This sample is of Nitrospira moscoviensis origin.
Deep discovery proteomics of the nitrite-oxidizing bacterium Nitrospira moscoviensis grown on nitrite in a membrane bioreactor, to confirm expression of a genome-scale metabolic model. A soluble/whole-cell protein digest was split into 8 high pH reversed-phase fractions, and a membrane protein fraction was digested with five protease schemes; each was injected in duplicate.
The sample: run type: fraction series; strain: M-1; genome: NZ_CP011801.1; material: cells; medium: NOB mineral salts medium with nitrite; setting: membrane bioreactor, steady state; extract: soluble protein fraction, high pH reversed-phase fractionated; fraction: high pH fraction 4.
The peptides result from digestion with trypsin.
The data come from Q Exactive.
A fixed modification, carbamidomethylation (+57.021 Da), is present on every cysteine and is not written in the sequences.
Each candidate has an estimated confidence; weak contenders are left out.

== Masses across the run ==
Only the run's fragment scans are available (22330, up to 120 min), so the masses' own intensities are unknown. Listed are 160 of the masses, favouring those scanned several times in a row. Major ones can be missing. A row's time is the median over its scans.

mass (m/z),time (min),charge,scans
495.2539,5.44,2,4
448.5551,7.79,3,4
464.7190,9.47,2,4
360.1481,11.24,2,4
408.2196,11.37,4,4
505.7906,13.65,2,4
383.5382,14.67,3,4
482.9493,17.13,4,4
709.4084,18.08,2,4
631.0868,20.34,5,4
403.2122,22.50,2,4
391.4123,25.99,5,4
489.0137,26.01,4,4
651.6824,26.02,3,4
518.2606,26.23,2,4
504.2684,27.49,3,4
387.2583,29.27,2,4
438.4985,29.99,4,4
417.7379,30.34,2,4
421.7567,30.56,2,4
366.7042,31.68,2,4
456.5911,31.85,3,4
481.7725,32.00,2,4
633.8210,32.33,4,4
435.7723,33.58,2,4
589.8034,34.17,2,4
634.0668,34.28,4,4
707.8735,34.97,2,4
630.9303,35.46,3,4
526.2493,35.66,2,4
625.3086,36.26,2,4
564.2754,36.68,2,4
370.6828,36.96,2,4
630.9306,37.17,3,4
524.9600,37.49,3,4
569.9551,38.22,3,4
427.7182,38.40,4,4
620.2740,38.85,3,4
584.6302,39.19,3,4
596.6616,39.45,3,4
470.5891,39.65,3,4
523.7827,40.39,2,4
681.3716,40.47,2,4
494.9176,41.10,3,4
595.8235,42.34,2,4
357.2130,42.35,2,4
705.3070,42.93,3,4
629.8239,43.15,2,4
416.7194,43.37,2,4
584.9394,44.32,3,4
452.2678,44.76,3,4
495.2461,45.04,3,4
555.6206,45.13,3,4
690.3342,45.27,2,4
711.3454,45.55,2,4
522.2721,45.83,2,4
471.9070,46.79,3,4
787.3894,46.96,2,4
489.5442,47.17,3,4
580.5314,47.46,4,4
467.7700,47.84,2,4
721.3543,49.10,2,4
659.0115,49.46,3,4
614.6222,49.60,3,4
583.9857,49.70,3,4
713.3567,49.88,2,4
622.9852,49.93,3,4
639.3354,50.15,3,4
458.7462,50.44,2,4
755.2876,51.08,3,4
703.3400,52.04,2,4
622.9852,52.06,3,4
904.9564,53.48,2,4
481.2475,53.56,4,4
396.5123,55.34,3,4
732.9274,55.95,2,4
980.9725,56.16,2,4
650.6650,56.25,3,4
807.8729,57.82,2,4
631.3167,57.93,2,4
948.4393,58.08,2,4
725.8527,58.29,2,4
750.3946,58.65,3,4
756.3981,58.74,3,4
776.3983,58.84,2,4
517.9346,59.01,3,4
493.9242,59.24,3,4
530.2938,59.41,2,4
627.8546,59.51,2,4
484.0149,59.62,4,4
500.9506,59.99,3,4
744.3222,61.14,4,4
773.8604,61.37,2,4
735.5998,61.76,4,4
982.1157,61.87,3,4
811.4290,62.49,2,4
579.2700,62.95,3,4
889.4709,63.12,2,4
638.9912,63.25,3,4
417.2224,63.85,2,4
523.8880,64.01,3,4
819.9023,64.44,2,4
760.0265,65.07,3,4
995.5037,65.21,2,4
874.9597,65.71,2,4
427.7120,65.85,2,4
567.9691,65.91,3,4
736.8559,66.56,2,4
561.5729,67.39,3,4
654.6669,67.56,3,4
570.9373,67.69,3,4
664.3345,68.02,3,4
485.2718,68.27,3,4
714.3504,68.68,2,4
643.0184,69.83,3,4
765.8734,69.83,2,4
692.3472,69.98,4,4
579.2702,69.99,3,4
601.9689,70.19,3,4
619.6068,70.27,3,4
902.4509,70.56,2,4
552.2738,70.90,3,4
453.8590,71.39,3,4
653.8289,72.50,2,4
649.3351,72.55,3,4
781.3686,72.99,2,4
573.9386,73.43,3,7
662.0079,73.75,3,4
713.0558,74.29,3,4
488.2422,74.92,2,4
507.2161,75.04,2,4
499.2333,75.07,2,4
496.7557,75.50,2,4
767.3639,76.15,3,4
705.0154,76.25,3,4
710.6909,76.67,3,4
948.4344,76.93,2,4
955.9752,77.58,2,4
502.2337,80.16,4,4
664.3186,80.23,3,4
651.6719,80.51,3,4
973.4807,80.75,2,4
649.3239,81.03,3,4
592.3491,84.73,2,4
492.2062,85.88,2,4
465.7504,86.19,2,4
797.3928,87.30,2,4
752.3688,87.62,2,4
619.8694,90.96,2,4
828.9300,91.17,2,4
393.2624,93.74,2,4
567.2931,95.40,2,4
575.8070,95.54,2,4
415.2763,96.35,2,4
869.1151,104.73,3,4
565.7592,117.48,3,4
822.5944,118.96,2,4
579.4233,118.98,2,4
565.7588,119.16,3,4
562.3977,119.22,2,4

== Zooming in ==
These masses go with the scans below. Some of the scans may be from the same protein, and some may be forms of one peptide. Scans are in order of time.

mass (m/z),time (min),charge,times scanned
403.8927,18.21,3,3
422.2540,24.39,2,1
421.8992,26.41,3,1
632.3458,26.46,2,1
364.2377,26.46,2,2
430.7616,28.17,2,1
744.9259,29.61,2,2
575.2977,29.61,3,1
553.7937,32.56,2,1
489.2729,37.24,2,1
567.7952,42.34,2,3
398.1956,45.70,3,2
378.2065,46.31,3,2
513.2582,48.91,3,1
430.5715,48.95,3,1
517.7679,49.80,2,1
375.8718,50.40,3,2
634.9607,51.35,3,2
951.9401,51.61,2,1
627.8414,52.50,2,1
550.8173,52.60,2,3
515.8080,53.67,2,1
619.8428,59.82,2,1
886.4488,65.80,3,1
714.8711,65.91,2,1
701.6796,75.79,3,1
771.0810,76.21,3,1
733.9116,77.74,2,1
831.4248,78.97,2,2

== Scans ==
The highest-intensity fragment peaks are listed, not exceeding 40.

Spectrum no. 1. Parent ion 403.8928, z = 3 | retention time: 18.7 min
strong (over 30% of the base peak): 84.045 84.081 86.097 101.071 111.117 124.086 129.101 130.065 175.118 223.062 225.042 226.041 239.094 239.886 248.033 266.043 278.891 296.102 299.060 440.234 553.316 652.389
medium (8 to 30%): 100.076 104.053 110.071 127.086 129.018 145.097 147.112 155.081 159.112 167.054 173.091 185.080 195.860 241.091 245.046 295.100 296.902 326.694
Peptide candidates:
* ATQASVVLQHR (secure, 99%)
Interpreted peaks:
84.045 immonium Q-NH3
86.097 immonium L/I
101.071 immonium Q
110.071 immonium H
145.097 a2
155.081 b2-H2O
173.091 b2
175.118 y1
326.694 y5++
440.234 y3
553.316 y4
652.389 y5

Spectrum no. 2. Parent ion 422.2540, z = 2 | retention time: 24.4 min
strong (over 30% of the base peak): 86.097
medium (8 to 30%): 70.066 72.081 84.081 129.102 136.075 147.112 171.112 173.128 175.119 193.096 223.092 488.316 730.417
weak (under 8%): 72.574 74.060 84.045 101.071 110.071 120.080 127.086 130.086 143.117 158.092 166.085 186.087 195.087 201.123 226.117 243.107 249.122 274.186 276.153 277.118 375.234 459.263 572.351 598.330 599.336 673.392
Peptide candidates:
* LGGQLTVR (secure, 99%)
Interpreted peaks:
72.081 immonium V
74.060 immonium T
84.045 immonium Q-NH3
86.097 immonium L/I
101.071 immonium Q
143.117 a2
158.092 y1-NH3
171.112 b2
173.128 internal TV-CO
175.119 y1
186.087 internal GQ
201.123 internal TV
243.107 internal GGQ
274.186 y2
375.234 y3
488.316 y4
673.392 y6
730.417 y7

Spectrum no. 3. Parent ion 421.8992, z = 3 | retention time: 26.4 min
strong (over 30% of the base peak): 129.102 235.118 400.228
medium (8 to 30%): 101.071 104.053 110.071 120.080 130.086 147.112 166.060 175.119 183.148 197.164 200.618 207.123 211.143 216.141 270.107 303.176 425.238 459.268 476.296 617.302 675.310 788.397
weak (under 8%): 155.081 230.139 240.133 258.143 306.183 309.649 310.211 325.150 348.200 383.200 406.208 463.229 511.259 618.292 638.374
Peptide candidates:
* KIPHIGPDMQK (secure, 99%)
Interpreted peaks:
101.071 immonium Q
104.053 immonium M
110.071 immonium H
129.102 y1-H2O
130.086 y1-NH3
147.112 y1
230.139 b4-NH3++
258.143 y2-NH3
270.107 internal GPD
309.649 y5++
348.200 internal IPH
406.208 y3
459.268 b4-NH3
463.229 y8++
476.296 b4
617.302 internal PHIGPD
618.292 y5
675.310 y6
788.397 y7

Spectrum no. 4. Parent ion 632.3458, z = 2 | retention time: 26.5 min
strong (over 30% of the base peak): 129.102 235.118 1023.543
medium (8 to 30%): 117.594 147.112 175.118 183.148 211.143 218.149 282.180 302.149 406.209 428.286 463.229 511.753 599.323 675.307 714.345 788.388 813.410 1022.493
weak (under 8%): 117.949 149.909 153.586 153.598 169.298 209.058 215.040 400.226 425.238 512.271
Same neutral mass as scan 3, in a different charge state and at about the same time. Recurring here: scan 3's y1, y3, y6, y7 and y8++.
Peptide candidates:
* KIPHIGPDMQK (secure, 99%)
Interpreted peaks:
129.102 y1-H2O
147.112 y1
406.209 y3
463.229 y8++
511.753 y9++
675.307 y6
788.388 y7
1022.493 y9
Probable co-eluting peptide: LKPLVDAQPGAR (2+, m/z 632.87): y1 175.118, y4 400.226, y6 599.323, y7 714.345, y8 813.410, y10 1023.543

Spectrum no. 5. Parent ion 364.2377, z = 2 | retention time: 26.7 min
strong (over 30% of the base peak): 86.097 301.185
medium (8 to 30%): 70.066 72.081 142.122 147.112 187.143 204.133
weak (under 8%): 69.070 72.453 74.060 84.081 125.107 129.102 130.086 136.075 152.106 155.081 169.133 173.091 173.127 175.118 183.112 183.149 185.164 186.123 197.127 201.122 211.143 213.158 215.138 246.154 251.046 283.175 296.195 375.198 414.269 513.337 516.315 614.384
Peptide candidates:
* LTVIPGK (secure, 99%)
Interpreted peaks:
70.066 immonium P
72.081 immonium V
74.060 immonium T
84.081 immonium K-NH3
86.097 immonium L/I
129.102 y1-H2O
130.086 y1-NH3
147.112 y1
155.081 internal PG
173.127 internal TV-CO
183.112 internal TV-H2O
183.149 internal IP-CO
185.164 internal VI-CO
186.123 y2-H2O
187.143 a2
197.127 b2-H2O
201.122 internal TV
204.133 y2
211.143 internal IP
213.158 internal VI
215.138 b2
283.175 y3-H2O
296.195 b3-H2O
301.185 y3
414.269 y4
513.337 y5
614.384 y6

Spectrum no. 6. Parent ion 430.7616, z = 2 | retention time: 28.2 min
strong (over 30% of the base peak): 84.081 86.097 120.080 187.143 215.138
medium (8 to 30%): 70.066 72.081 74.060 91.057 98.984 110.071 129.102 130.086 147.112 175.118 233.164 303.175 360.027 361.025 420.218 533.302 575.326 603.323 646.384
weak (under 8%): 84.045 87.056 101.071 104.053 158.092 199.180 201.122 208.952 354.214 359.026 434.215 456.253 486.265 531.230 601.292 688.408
Peptide candidates:
* TLILTGSR (secure, 99%)
Interpreted peaks:
74.060 a1
86.097 immonium L/I
158.092 y1-NH3
175.118 y1
187.143 a2
215.138 b2
420.218 y4
533.302 y5
646.384 y6

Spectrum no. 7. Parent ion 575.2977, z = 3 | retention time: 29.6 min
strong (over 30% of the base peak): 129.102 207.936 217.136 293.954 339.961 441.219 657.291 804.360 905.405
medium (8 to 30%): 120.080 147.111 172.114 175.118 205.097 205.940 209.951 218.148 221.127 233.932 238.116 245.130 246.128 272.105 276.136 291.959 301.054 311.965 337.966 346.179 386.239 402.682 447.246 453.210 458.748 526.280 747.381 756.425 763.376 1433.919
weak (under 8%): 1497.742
Peptide candidates: none found
A peptide near this m/z would explain some peaks: MLTFTDHER (2+, m/z 575.27): y1 175.118, b2 245.130, b3 346.179, y3 441.219, y5 657.291, y6 804.360, y7 905.405

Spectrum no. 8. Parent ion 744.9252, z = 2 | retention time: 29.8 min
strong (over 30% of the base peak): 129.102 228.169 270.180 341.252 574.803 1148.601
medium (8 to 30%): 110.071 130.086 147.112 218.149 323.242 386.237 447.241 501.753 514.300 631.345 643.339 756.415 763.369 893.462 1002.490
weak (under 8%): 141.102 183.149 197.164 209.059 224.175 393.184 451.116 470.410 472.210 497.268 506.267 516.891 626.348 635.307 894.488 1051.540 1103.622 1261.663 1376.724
Peptide candidates:
* VKLPSAHLEQPAAK (secure, 99%)
Interpreted peaks:
110.071 immonium H
129.102 y1-H2O
130.086 y1-NH3
147.112 y1
218.149 y2
228.169 b2
323.242 b3-H2O
341.252 b3
386.237 y4
393.184 internal PSAH
447.241 y8++
497.268 y5-NH3
506.267 internal PSAHL
514.300 y5
574.803 y11++
631.345 y12++
635.307 internal PSAHLE
643.339 y6
756.415 y7
1051.540 y10
1103.622 b10
1148.601 y11

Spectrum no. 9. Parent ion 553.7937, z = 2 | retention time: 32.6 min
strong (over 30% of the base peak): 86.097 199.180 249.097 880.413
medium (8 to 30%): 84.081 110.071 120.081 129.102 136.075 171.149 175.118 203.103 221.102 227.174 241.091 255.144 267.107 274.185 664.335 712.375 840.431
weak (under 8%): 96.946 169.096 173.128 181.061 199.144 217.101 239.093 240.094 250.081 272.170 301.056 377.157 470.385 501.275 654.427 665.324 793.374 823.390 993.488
Peptide candidates:
* ILSEYTQPR (secure, 99%)
Interpreted peaks:
86.097 immonium L/I
136.075 immonium Y
175.118 y1
199.180 a2
227.174 b2
255.144 y2-NH3
272.170 y2
501.275 y4
664.335 y5
793.374 y6
880.413 y7
993.488 y8

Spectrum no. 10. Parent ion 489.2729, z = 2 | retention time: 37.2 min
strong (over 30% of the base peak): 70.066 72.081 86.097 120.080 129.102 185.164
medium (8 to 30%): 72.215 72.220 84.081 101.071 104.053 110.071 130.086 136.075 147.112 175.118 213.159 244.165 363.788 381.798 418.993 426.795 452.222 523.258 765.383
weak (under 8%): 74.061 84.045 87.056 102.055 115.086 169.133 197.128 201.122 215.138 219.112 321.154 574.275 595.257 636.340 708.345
Peptide candidates:
* LVEIAGGYR (secure, 99%)
Interpreted peaks:
72.081 immonium V
84.045 immonium E-H2O
86.097 immonium L/I
102.055 immonium E
136.075 immonium Y
175.118 y1
185.164 a2
213.159 b2
321.154 y2-NH3
452.222 y4
523.258 y5
636.340 y6
765.383 y7

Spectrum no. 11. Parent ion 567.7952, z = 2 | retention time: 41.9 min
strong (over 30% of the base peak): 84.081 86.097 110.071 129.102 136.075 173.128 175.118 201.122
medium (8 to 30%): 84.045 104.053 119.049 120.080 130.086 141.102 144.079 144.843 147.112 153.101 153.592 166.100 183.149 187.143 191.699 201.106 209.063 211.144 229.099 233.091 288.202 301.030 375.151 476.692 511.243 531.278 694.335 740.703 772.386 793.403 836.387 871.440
Peptide candidates:
* LPMVYGPTEK (secure, 99%)
Interpreted peaks:
84.045 immonium E-H2O
84.081 immonium K-NH3
86.097 immonium L/I
104.053 immonium M
129.102 y1-H2O
130.086 y1-NH3
136.075 immonium Y
147.112 y1
183.149 a2
211.144 b2
531.278 y5
694.335 y6
793.403 y7

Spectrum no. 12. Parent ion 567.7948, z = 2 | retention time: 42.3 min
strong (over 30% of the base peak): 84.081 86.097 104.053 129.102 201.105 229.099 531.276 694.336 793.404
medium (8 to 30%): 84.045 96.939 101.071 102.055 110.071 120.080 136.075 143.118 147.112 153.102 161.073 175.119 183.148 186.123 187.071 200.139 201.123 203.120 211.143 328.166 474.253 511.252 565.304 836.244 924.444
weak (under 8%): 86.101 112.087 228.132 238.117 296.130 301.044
The same precursor as scan 11 and at about the same time. The peaks in common include that scan's b2, y1, y5, y6 and y7.
Peptide candidates:
* LPMVYGPTEK (secure, 99%)
Interpreted peaks:
84.045 immonium E-H2O
84.081 immonium K-NH3
86.097 immonium L/I
102.055 immonium E
104.053 immonium M
129.102 y1-H2O
136.075 immonium Y
147.112 y1
183.148 a2
201.105 internal PM-CO
211.143 b2
229.099 internal PM
328.166 internal PMV
474.253 y4
511.252 y9++
531.276 y5
694.336 y6
793.404 y7
924.444 y8

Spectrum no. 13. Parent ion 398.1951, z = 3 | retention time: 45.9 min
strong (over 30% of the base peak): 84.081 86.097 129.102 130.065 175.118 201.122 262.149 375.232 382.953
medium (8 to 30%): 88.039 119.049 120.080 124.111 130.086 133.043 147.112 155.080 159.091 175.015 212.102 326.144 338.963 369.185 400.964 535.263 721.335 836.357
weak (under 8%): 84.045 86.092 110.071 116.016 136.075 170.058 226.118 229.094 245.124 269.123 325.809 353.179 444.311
Peptide candidates:
* DIKDWCISR (secure, 99%)
Interpreted peaks:
84.081 immonium K-NH3
86.097 immonium L/I
88.039 a1
133.043 immonium C(cam)
159.091 immonium W
175.118 y1
201.122 a2
245.124 y2-NH3
262.149 y2
375.232 y3
535.263 y4
721.335 y5
836.357 y6

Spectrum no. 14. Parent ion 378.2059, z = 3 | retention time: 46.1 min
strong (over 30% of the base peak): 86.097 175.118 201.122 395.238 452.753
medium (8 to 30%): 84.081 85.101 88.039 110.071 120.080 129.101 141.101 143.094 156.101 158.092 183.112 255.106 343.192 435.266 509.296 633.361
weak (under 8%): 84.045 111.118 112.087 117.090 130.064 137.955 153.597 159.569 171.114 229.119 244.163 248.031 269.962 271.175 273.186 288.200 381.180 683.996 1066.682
Peptide candidates:
* DLDRPTFLR (secure, 99%)
Interpreted peaks:
86.097 immonium L/I
88.039 a1
112.087 immonium R-NH3
120.080 immonium F
158.092 y1-NH3
175.118 y1
201.122 a2
229.119 b2
271.175 y2-NH3
288.200 y2
395.238 y6++
435.266 y3
452.753 y7++
509.296 y8++
633.361 y5

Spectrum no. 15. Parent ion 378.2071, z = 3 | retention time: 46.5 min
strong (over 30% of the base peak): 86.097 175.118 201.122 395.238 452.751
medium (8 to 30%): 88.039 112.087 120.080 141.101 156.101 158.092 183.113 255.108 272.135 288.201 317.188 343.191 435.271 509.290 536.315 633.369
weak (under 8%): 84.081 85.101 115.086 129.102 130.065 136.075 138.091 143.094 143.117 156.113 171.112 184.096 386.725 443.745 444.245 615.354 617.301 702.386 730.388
Same precursor as scan 14 and at about the same time. Recurring here: that scan's y1, y2, y3, y5, y6++, y7++ and y8++.
Peptide candidates:
* DLDRPTFLR (secure, 99%)
Interpreted peaks:
86.097 immonium L/I
88.039 a1
112.087 immonium R-NH3
120.080 immonium F
158.092 y1-NH3
175.118 y1
201.122 a2
272.135 internal DR
288.201 y2
317.188 y5++
386.725 y6-NH3++
395.238 y6++
435.271 y3
443.745 y7-H2O++
452.751 y7++
509.290 y8++
536.315 y4
615.354 y5-H2O
633.369 y5

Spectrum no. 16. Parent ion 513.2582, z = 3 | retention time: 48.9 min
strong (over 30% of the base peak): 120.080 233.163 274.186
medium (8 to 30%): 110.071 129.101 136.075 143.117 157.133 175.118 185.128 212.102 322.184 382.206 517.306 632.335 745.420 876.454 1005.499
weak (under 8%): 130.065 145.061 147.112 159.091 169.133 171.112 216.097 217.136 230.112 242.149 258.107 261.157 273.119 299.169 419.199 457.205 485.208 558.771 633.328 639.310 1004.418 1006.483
Peptide candidates:
* LFGSQEMIDKDVR (secure, 99%)
Interpreted peaks:
120.080 immonium F
145.061 internal GS
175.118 y1
216.097 internal SQ
230.112 internal QE-CO
233.163 a2
258.107 internal QE
261.157 b2
273.119 internal GSQ
274.186 y2
517.306 y4
558.771 y9-NH3++
632.335 y5
639.310 y11++
745.420 y6
876.454 y7
1005.499 y8

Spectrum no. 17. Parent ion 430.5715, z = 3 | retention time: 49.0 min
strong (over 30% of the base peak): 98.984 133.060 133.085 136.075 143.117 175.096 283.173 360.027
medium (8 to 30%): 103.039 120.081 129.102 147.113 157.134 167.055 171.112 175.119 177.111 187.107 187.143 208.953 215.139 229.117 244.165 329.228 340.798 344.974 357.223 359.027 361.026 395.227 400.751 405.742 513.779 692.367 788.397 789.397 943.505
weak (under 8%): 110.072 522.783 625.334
Peptide candidates:
* RSLKETLDTLGG (probable, 90%)
Interpreted peaks:
133.060 y2
329.228 a3
357.223 b3
405.742 b7-H2O++
513.779 b9-H2O++
522.783 b9++
943.505 b8

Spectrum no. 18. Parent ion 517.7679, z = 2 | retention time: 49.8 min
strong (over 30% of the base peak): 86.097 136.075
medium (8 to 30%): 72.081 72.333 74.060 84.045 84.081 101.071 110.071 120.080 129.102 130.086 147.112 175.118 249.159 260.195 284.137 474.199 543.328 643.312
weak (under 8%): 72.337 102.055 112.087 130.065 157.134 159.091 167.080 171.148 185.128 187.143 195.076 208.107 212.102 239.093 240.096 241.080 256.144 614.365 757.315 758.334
Peptide candidates:
* QEYAPWIK (secure, 99%)
Interpreted peaks:
84.045 immonium E-H2O
84.081 immonium K-NH3
86.097 immonium L/I
101.071 a1
102.055 immonium E
129.102 y1-H2O
130.086 y1-NH3
136.075 immonium Y
147.112 y1
159.091 immonium W
240.096 b2-H2O
241.080 b2-NH3
256.144 internal PW-CO
260.195 y2
284.137 internal PW
474.199 b4-H2O
543.328 y4
614.365 y5

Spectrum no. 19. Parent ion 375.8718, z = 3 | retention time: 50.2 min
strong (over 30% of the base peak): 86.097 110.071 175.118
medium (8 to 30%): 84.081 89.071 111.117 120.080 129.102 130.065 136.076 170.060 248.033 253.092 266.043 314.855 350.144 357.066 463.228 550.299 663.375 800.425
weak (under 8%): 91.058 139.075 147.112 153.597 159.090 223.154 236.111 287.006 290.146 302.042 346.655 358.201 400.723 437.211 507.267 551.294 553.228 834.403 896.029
Peptide candidates:
* LPDHILFDR (secure, 99%)
Interpreted peaks:
86.097 immonium L/I
110.071 immonium H
120.080 immonium F
175.118 y1
253.092 internal DH
290.146 y2
350.144 internal PDH
400.723 y6++
437.211 y3
463.228 b4
550.299 y4
663.375 y5

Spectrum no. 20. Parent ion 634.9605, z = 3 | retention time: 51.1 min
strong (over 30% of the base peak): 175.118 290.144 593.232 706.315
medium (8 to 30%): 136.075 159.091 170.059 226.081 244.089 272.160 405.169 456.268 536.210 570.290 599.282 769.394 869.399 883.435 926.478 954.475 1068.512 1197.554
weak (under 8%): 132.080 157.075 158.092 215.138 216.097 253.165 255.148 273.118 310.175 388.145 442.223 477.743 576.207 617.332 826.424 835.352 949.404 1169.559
Peptide candidates:
* WLRPSEGGANELGMDDR (secure, 99%)
Interpreted peaks:
158.092 y1-NH3
159.091 immonium W
175.118 y1
273.118 y2-NH3
290.144 y2
388.145 y3-NH3
405.169 y3
442.223 b8++
456.268 b3
477.743 b9++
536.210 y4
576.207 y5-NH3
593.232 y5
599.282 b11++
706.315 y6
769.394 b6
826.424 b7
835.352 y7
883.435 b8
926.478 a9
949.404 y8
954.475 b9
1068.512 b10
1169.559 a11
1197.554 b11

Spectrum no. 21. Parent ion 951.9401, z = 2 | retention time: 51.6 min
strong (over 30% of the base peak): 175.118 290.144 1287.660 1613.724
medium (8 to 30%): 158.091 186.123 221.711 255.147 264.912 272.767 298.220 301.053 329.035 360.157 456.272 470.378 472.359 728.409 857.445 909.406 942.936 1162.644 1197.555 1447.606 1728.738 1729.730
Same neutral mass as scan 20, at another charge and at about the same time. The peaks in common include scan 20's b3, b11, y1 and y2.
Peptide candidates:
* WLRPSEGGANELGMDDR (probable, 90%)
Interpreted peaks:
158.091 y1-NH3
175.118 y1
290.144 y2
456.272 b3
942.936 precursor-H2O++
1197.555 b11
1447.606 y14
1613.724 b15
1728.738 b16
1729.730 b16 isotope

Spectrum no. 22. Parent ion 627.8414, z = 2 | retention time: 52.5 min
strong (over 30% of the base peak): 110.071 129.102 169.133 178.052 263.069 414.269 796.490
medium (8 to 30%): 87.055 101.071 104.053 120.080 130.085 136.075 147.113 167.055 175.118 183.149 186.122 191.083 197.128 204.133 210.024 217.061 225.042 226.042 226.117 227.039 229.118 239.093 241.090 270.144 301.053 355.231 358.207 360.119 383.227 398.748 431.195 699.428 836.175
Peptide candidates:
* M[+15.9949]DPVPTALPIGK (secure, 99%)
Interpreted peaks:
104.053 immonium M
129.102 y1-H2O
130.085 y1-NH3
147.113 y1
186.122 y2-H2O
204.133 y2
263.069 b2
270.144 internal PTA
360.119 b3
383.227 internal PTAL
398.748 y8++
414.269 y4
796.490 y8

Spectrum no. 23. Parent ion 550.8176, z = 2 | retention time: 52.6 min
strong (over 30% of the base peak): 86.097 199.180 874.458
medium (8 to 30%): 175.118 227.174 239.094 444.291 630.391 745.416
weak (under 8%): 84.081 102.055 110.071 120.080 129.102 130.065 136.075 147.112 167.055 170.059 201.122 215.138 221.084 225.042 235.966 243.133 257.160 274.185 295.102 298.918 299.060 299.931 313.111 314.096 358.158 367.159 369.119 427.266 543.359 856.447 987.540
Peptide candidates:
* LLEDSVGLVR (secure, 99%)
Interpreted peaks:
86.097 immonium L/I
102.055 immonium E
175.118 y1
199.180 a2
215.138 internal LE-CO
227.174 b2
243.133 internal LE
257.160 y2-NH3
274.185 y2
358.158 internal LED
427.266 y4-NH3
444.291 y4
543.359 y5
630.391 y6
745.416 y7
856.447 y8-H2O
874.458 y8
987.540 y9

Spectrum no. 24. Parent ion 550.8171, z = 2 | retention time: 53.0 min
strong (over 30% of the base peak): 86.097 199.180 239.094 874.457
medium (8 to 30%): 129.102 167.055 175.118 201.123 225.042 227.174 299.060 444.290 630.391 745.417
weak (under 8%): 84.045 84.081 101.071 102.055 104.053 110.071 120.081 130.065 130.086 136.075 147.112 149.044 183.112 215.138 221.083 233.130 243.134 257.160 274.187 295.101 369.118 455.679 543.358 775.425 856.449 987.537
The same precursor as scan 23 and at about the same time. Shared peaks include that scan's y1, y2, y4, y5, y6, y7, y8 and y9.
Peptide candidates:
* LLEDSVGLVR (secure, 99%)
Interpreted peaks:
84.045 immonium E-H2O
86.097 immonium L/I
102.055 immonium E
175.118 y1
199.180 a2
215.138 internal LE-CO
227.174 b2
243.134 internal LE
257.160 y2-NH3
274.187 y2
444.290 y4
543.358 y5
630.391 y6
745.417 y7
856.449 y8-H2O
874.457 y8
987.537 y9

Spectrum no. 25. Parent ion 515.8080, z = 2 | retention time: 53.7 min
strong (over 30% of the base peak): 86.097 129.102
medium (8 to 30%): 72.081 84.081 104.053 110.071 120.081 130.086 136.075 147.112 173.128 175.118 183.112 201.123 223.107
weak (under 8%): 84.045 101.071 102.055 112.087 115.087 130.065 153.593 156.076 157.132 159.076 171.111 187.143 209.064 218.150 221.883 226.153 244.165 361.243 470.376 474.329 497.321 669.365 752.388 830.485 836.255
Peptide candidates:
* ISADGIITIK (favoured, 75%)
Interpreted peaks:
84.081 immonium K-NH3
86.097 immonium L/I
129.102 y1-H2O
130.086 y1-NH3
147.112 y1
159.076 internal SA
171.111 internal GI
173.128 a2
183.112 b2-H2O
201.123 b2
244.165 a3
361.243 y3
474.329 y4

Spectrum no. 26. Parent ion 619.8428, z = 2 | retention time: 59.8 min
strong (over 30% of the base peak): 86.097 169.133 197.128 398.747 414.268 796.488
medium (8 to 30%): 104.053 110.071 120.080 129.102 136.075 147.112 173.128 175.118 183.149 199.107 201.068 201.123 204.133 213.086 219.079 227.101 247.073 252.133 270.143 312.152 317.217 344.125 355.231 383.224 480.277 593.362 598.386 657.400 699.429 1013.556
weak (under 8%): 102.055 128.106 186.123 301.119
Against scan 22, the neutral mass is about 16.00 Da lighter. Recurring here: that scan's y1, y2, y4, y8 and y8++. Moved by the same mass: that scan's b2 to 247.073, b3 to 344.125.
Peptide candidates:
* MDPVPTALPIGK (secure, 99%)
Interpreted peaks:
86.097 immonium L/I
104.053 immonium M
129.102 y1-H2O
147.112 y1
169.133 internal PV-CO
186.123 y2-H2O
197.128 internal PV
199.107 internal PT
204.133 y2
213.086 internal DP
219.079 a2
247.073 b2
252.133 internal PTA-H2O
270.143 internal PTA
312.152 internal DPV
317.217 y3
344.125 b3
383.224 internal PTAL
398.747 y8++
414.268 y4
480.277 internal PTALP
593.362 internal PTALPI
598.386 y6
699.429 y7
796.488 y8

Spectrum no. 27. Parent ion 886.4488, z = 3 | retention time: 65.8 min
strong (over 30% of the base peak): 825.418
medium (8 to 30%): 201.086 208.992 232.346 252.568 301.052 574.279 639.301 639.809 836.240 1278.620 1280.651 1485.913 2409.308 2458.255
Peptide candidates:
* AELEQEVHNNLVLNEVPTHDLSR picked at isotope +1 (uncertain, 60%)
Interpreted peaks:
201.086 b2
639.301 b11++
825.418 y7
1280.651 y11

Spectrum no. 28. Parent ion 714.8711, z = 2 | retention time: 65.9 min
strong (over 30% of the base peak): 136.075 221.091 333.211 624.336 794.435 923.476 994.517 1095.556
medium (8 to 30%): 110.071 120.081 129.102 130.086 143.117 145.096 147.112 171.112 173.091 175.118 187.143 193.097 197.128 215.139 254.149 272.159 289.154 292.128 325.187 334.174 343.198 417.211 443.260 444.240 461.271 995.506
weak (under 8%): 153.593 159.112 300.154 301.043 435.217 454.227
Peptide candidates:
* YGLTAEGIYQSVK (secure, 99%)
Interpreted peaks:
129.102 y1-H2O
130.086 y1-NH3
136.075 immonium Y
143.117 internal GL-CO
145.096 internal TA-CO
147.112 y1
171.112 internal GL
173.091 internal TA
187.143 internal LT-CO
193.097 a2
197.128 internal LT-H2O
215.139 internal LT
221.091 b2
254.149 internal GLT-H2O
272.159 internal GLT
292.128 internal YQ
300.154 internal EGI
333.211 y3
334.174 b3
343.198 internal GLTA
417.211 b4-H2O
435.217 b4
443.260 y4-H2O
444.240 y4-NH3
461.271 y4
624.336 y5
794.435 y7
923.476 y8
994.517 y9
1095.556 y10

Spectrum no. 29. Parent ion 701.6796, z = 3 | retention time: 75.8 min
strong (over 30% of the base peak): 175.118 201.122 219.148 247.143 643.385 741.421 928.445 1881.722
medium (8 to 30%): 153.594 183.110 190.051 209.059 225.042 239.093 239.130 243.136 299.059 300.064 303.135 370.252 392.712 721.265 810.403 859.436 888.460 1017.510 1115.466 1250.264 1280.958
Peptide candidates: no peptide assigned

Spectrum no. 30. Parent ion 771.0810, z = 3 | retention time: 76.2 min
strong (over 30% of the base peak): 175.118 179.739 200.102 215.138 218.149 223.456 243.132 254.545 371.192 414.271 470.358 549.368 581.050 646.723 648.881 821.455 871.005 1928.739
Peptide candidates:
* LEQAQVETDVREQLSGLPVAK picked at isotope +1 (probable, 90%)
Interpreted peaks:
200.102 internal QA
215.138 a2
218.149 y2
243.132 b2
371.192 b3
414.271 y4
648.881 y12++

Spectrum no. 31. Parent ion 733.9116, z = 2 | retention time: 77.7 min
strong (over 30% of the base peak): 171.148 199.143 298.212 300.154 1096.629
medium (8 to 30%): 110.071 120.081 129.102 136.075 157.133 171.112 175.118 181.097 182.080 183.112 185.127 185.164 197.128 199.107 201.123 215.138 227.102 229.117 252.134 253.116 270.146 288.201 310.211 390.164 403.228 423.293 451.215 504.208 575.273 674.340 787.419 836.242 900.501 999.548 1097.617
Peptide candidates:
* LADAPVLLVGDIDR (secure, 99%)
Interpreted peaks:
157.133 a2
175.118 y1
185.127 b2
300.154 b3
310.211 internal PVL
403.228 y3
423.293 internal PVLL
575.273 y5
674.340 y6
787.419 y7
900.501 y8
1096.629 y10

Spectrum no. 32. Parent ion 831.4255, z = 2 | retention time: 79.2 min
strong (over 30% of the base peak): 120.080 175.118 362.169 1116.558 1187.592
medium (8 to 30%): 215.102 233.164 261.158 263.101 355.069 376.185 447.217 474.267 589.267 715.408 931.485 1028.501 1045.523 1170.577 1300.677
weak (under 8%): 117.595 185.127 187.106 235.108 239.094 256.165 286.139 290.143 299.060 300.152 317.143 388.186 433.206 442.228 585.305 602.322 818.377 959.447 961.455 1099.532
Peptide candidates:
* VDFIAANTDLQALDR (secure, 99%)
Interpreted peaks:
120.080 immonium F
175.118 y1
185.127 internal IA
187.106 a2
215.102 b2
233.164 internal FI-CO
235.108 internal DF-CO
256.165 internal IAA
261.158 internal FI
263.101 internal DF
290.143 y2
300.152 internal ALD
362.169 b3
376.185 internal DFI
474.267 y4
602.322 y5
715.408 y6
931.485 y8
1028.501 y9-NH3
1045.523 y9
1099.532 y10-NH3
1116.558 y10
1170.577 b11-H2O
1187.592 y11
1300.677 y12

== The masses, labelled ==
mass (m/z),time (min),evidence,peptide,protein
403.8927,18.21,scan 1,ATQASVVLQHR,histidine kinase (A0A0K2G7L0)
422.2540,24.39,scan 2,LGGQLTVR,histidine kinase (A0A0K2G7L0)
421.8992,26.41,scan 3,KIPHIGPDMQK,dxs
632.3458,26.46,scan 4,KIPHIGPDMQK,dxs
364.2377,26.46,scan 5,LTVIPGK,cld2
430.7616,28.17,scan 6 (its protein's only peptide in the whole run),TLILTGSR,DNA binding HTH domain-containing protein (A0A0K2G7C4) (rests on one peptide)
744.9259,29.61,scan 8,VKLPSAHLEQPAAK,fbaB
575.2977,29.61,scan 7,no label,-
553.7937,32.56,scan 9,ILSEYTQPR,Cytochrome c-552/4 domain-containing protein (A0A0K2GHB7)
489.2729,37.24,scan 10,LVEIAGGYR,scpB
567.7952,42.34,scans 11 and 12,LPMVYGPTEK,Putative NAD-dependent epimerase/dehydratase (A0A0K2GFZ6)
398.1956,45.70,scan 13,DIKDWCISR,valS
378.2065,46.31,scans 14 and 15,DLDRPTFLR,ftsZ
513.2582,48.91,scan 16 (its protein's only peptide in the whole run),LFGSQEMIDKDVR,Putative zinc-finger domain-containing protein (A0A0K2GF19) (rests on one peptide)
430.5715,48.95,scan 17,RSLKETLDTLGG,cld2
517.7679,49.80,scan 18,QEYAPWIK,scpB
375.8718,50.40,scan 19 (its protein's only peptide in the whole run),LPDHILFDR,Carbamoyltransferase (A0A0K2G849) (rests on one peptide)
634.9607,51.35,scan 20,WLRPSEGGANELGMDDR,Uncharacterized protein (A0A0K2GEK4)
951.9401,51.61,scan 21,WLRPSEGGANELGMDDR,Uncharacterized protein (A0A0K2GEK4)
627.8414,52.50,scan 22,M[+15.9949]DPVPTALPIGK,dxs
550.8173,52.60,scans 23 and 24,LLEDSVGLVR,valS
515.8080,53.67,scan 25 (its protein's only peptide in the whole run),ISADGIITIK (uncertain),"yaeJ, if the peptide is right (rests on one peptide)"
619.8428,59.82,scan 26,MDPVPTALPIGK,dxs
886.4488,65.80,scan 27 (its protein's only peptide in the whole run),AELEQEVHNNLVLNEVPTHDLSR picked at isotope +1 (uncertain),"Putative Transcriptional regulator, Crp/Fnr family (A0A0K2GFD1), if the peptide is right (rests on one peptide)"
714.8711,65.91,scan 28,YGLTAEGIYQSVK,dxs
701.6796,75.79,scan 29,no label,-
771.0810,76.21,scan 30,LEQAQVETDVREQLSGLPVAK picked at isotope +1,valS
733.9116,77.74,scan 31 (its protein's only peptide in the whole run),LADAPVLLVGDIDR,cobQ (rests on one peptide)
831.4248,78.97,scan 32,VDFIAANTDLQALDR,ftsZ

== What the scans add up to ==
- Scans 1 and 2: 2 peptides of histidine kinase (NITMOv2_0515, A0A0K2G7L0). These scans cover residues 199-209 and 246-253 of its 275 residues.
- Scans 3, 4, 22, 26 and 28: 3 peptides of 1-deoxy-D-xylulose-5-phosphate synthase (dxs, A0A0K2G973). These scans cover residues 211-221, 481-492 and 606-618 of its 648 residues.
- Scans 5 and 17: 2 peptides of Chlorite dismutase (cld2, A0A0K2GDB5). These scans cover residues 128-134 and 229-240 of its 240 residues.
- Scans 10 and 18: 2 peptides of Segregation and condensation protein B (scpB, A0A0K2G9Y9). These scans cover residues 103-111 and 116-123 of its 283 residues.
- Scans 13, 23, 24 and 30: 3 peptides of Valine--tRNA ligase (valS, A0A0K2GDE5). These scans cover residues 312-332, 412-420 and 758-767 of its 913 residues.
- Scans 14, 15 and 32: 2 peptides of Cell division protein FtsZ (ftsZ, A0A0K2G883). These scans cover residues 38-52 and 360-368 of its 399 residues.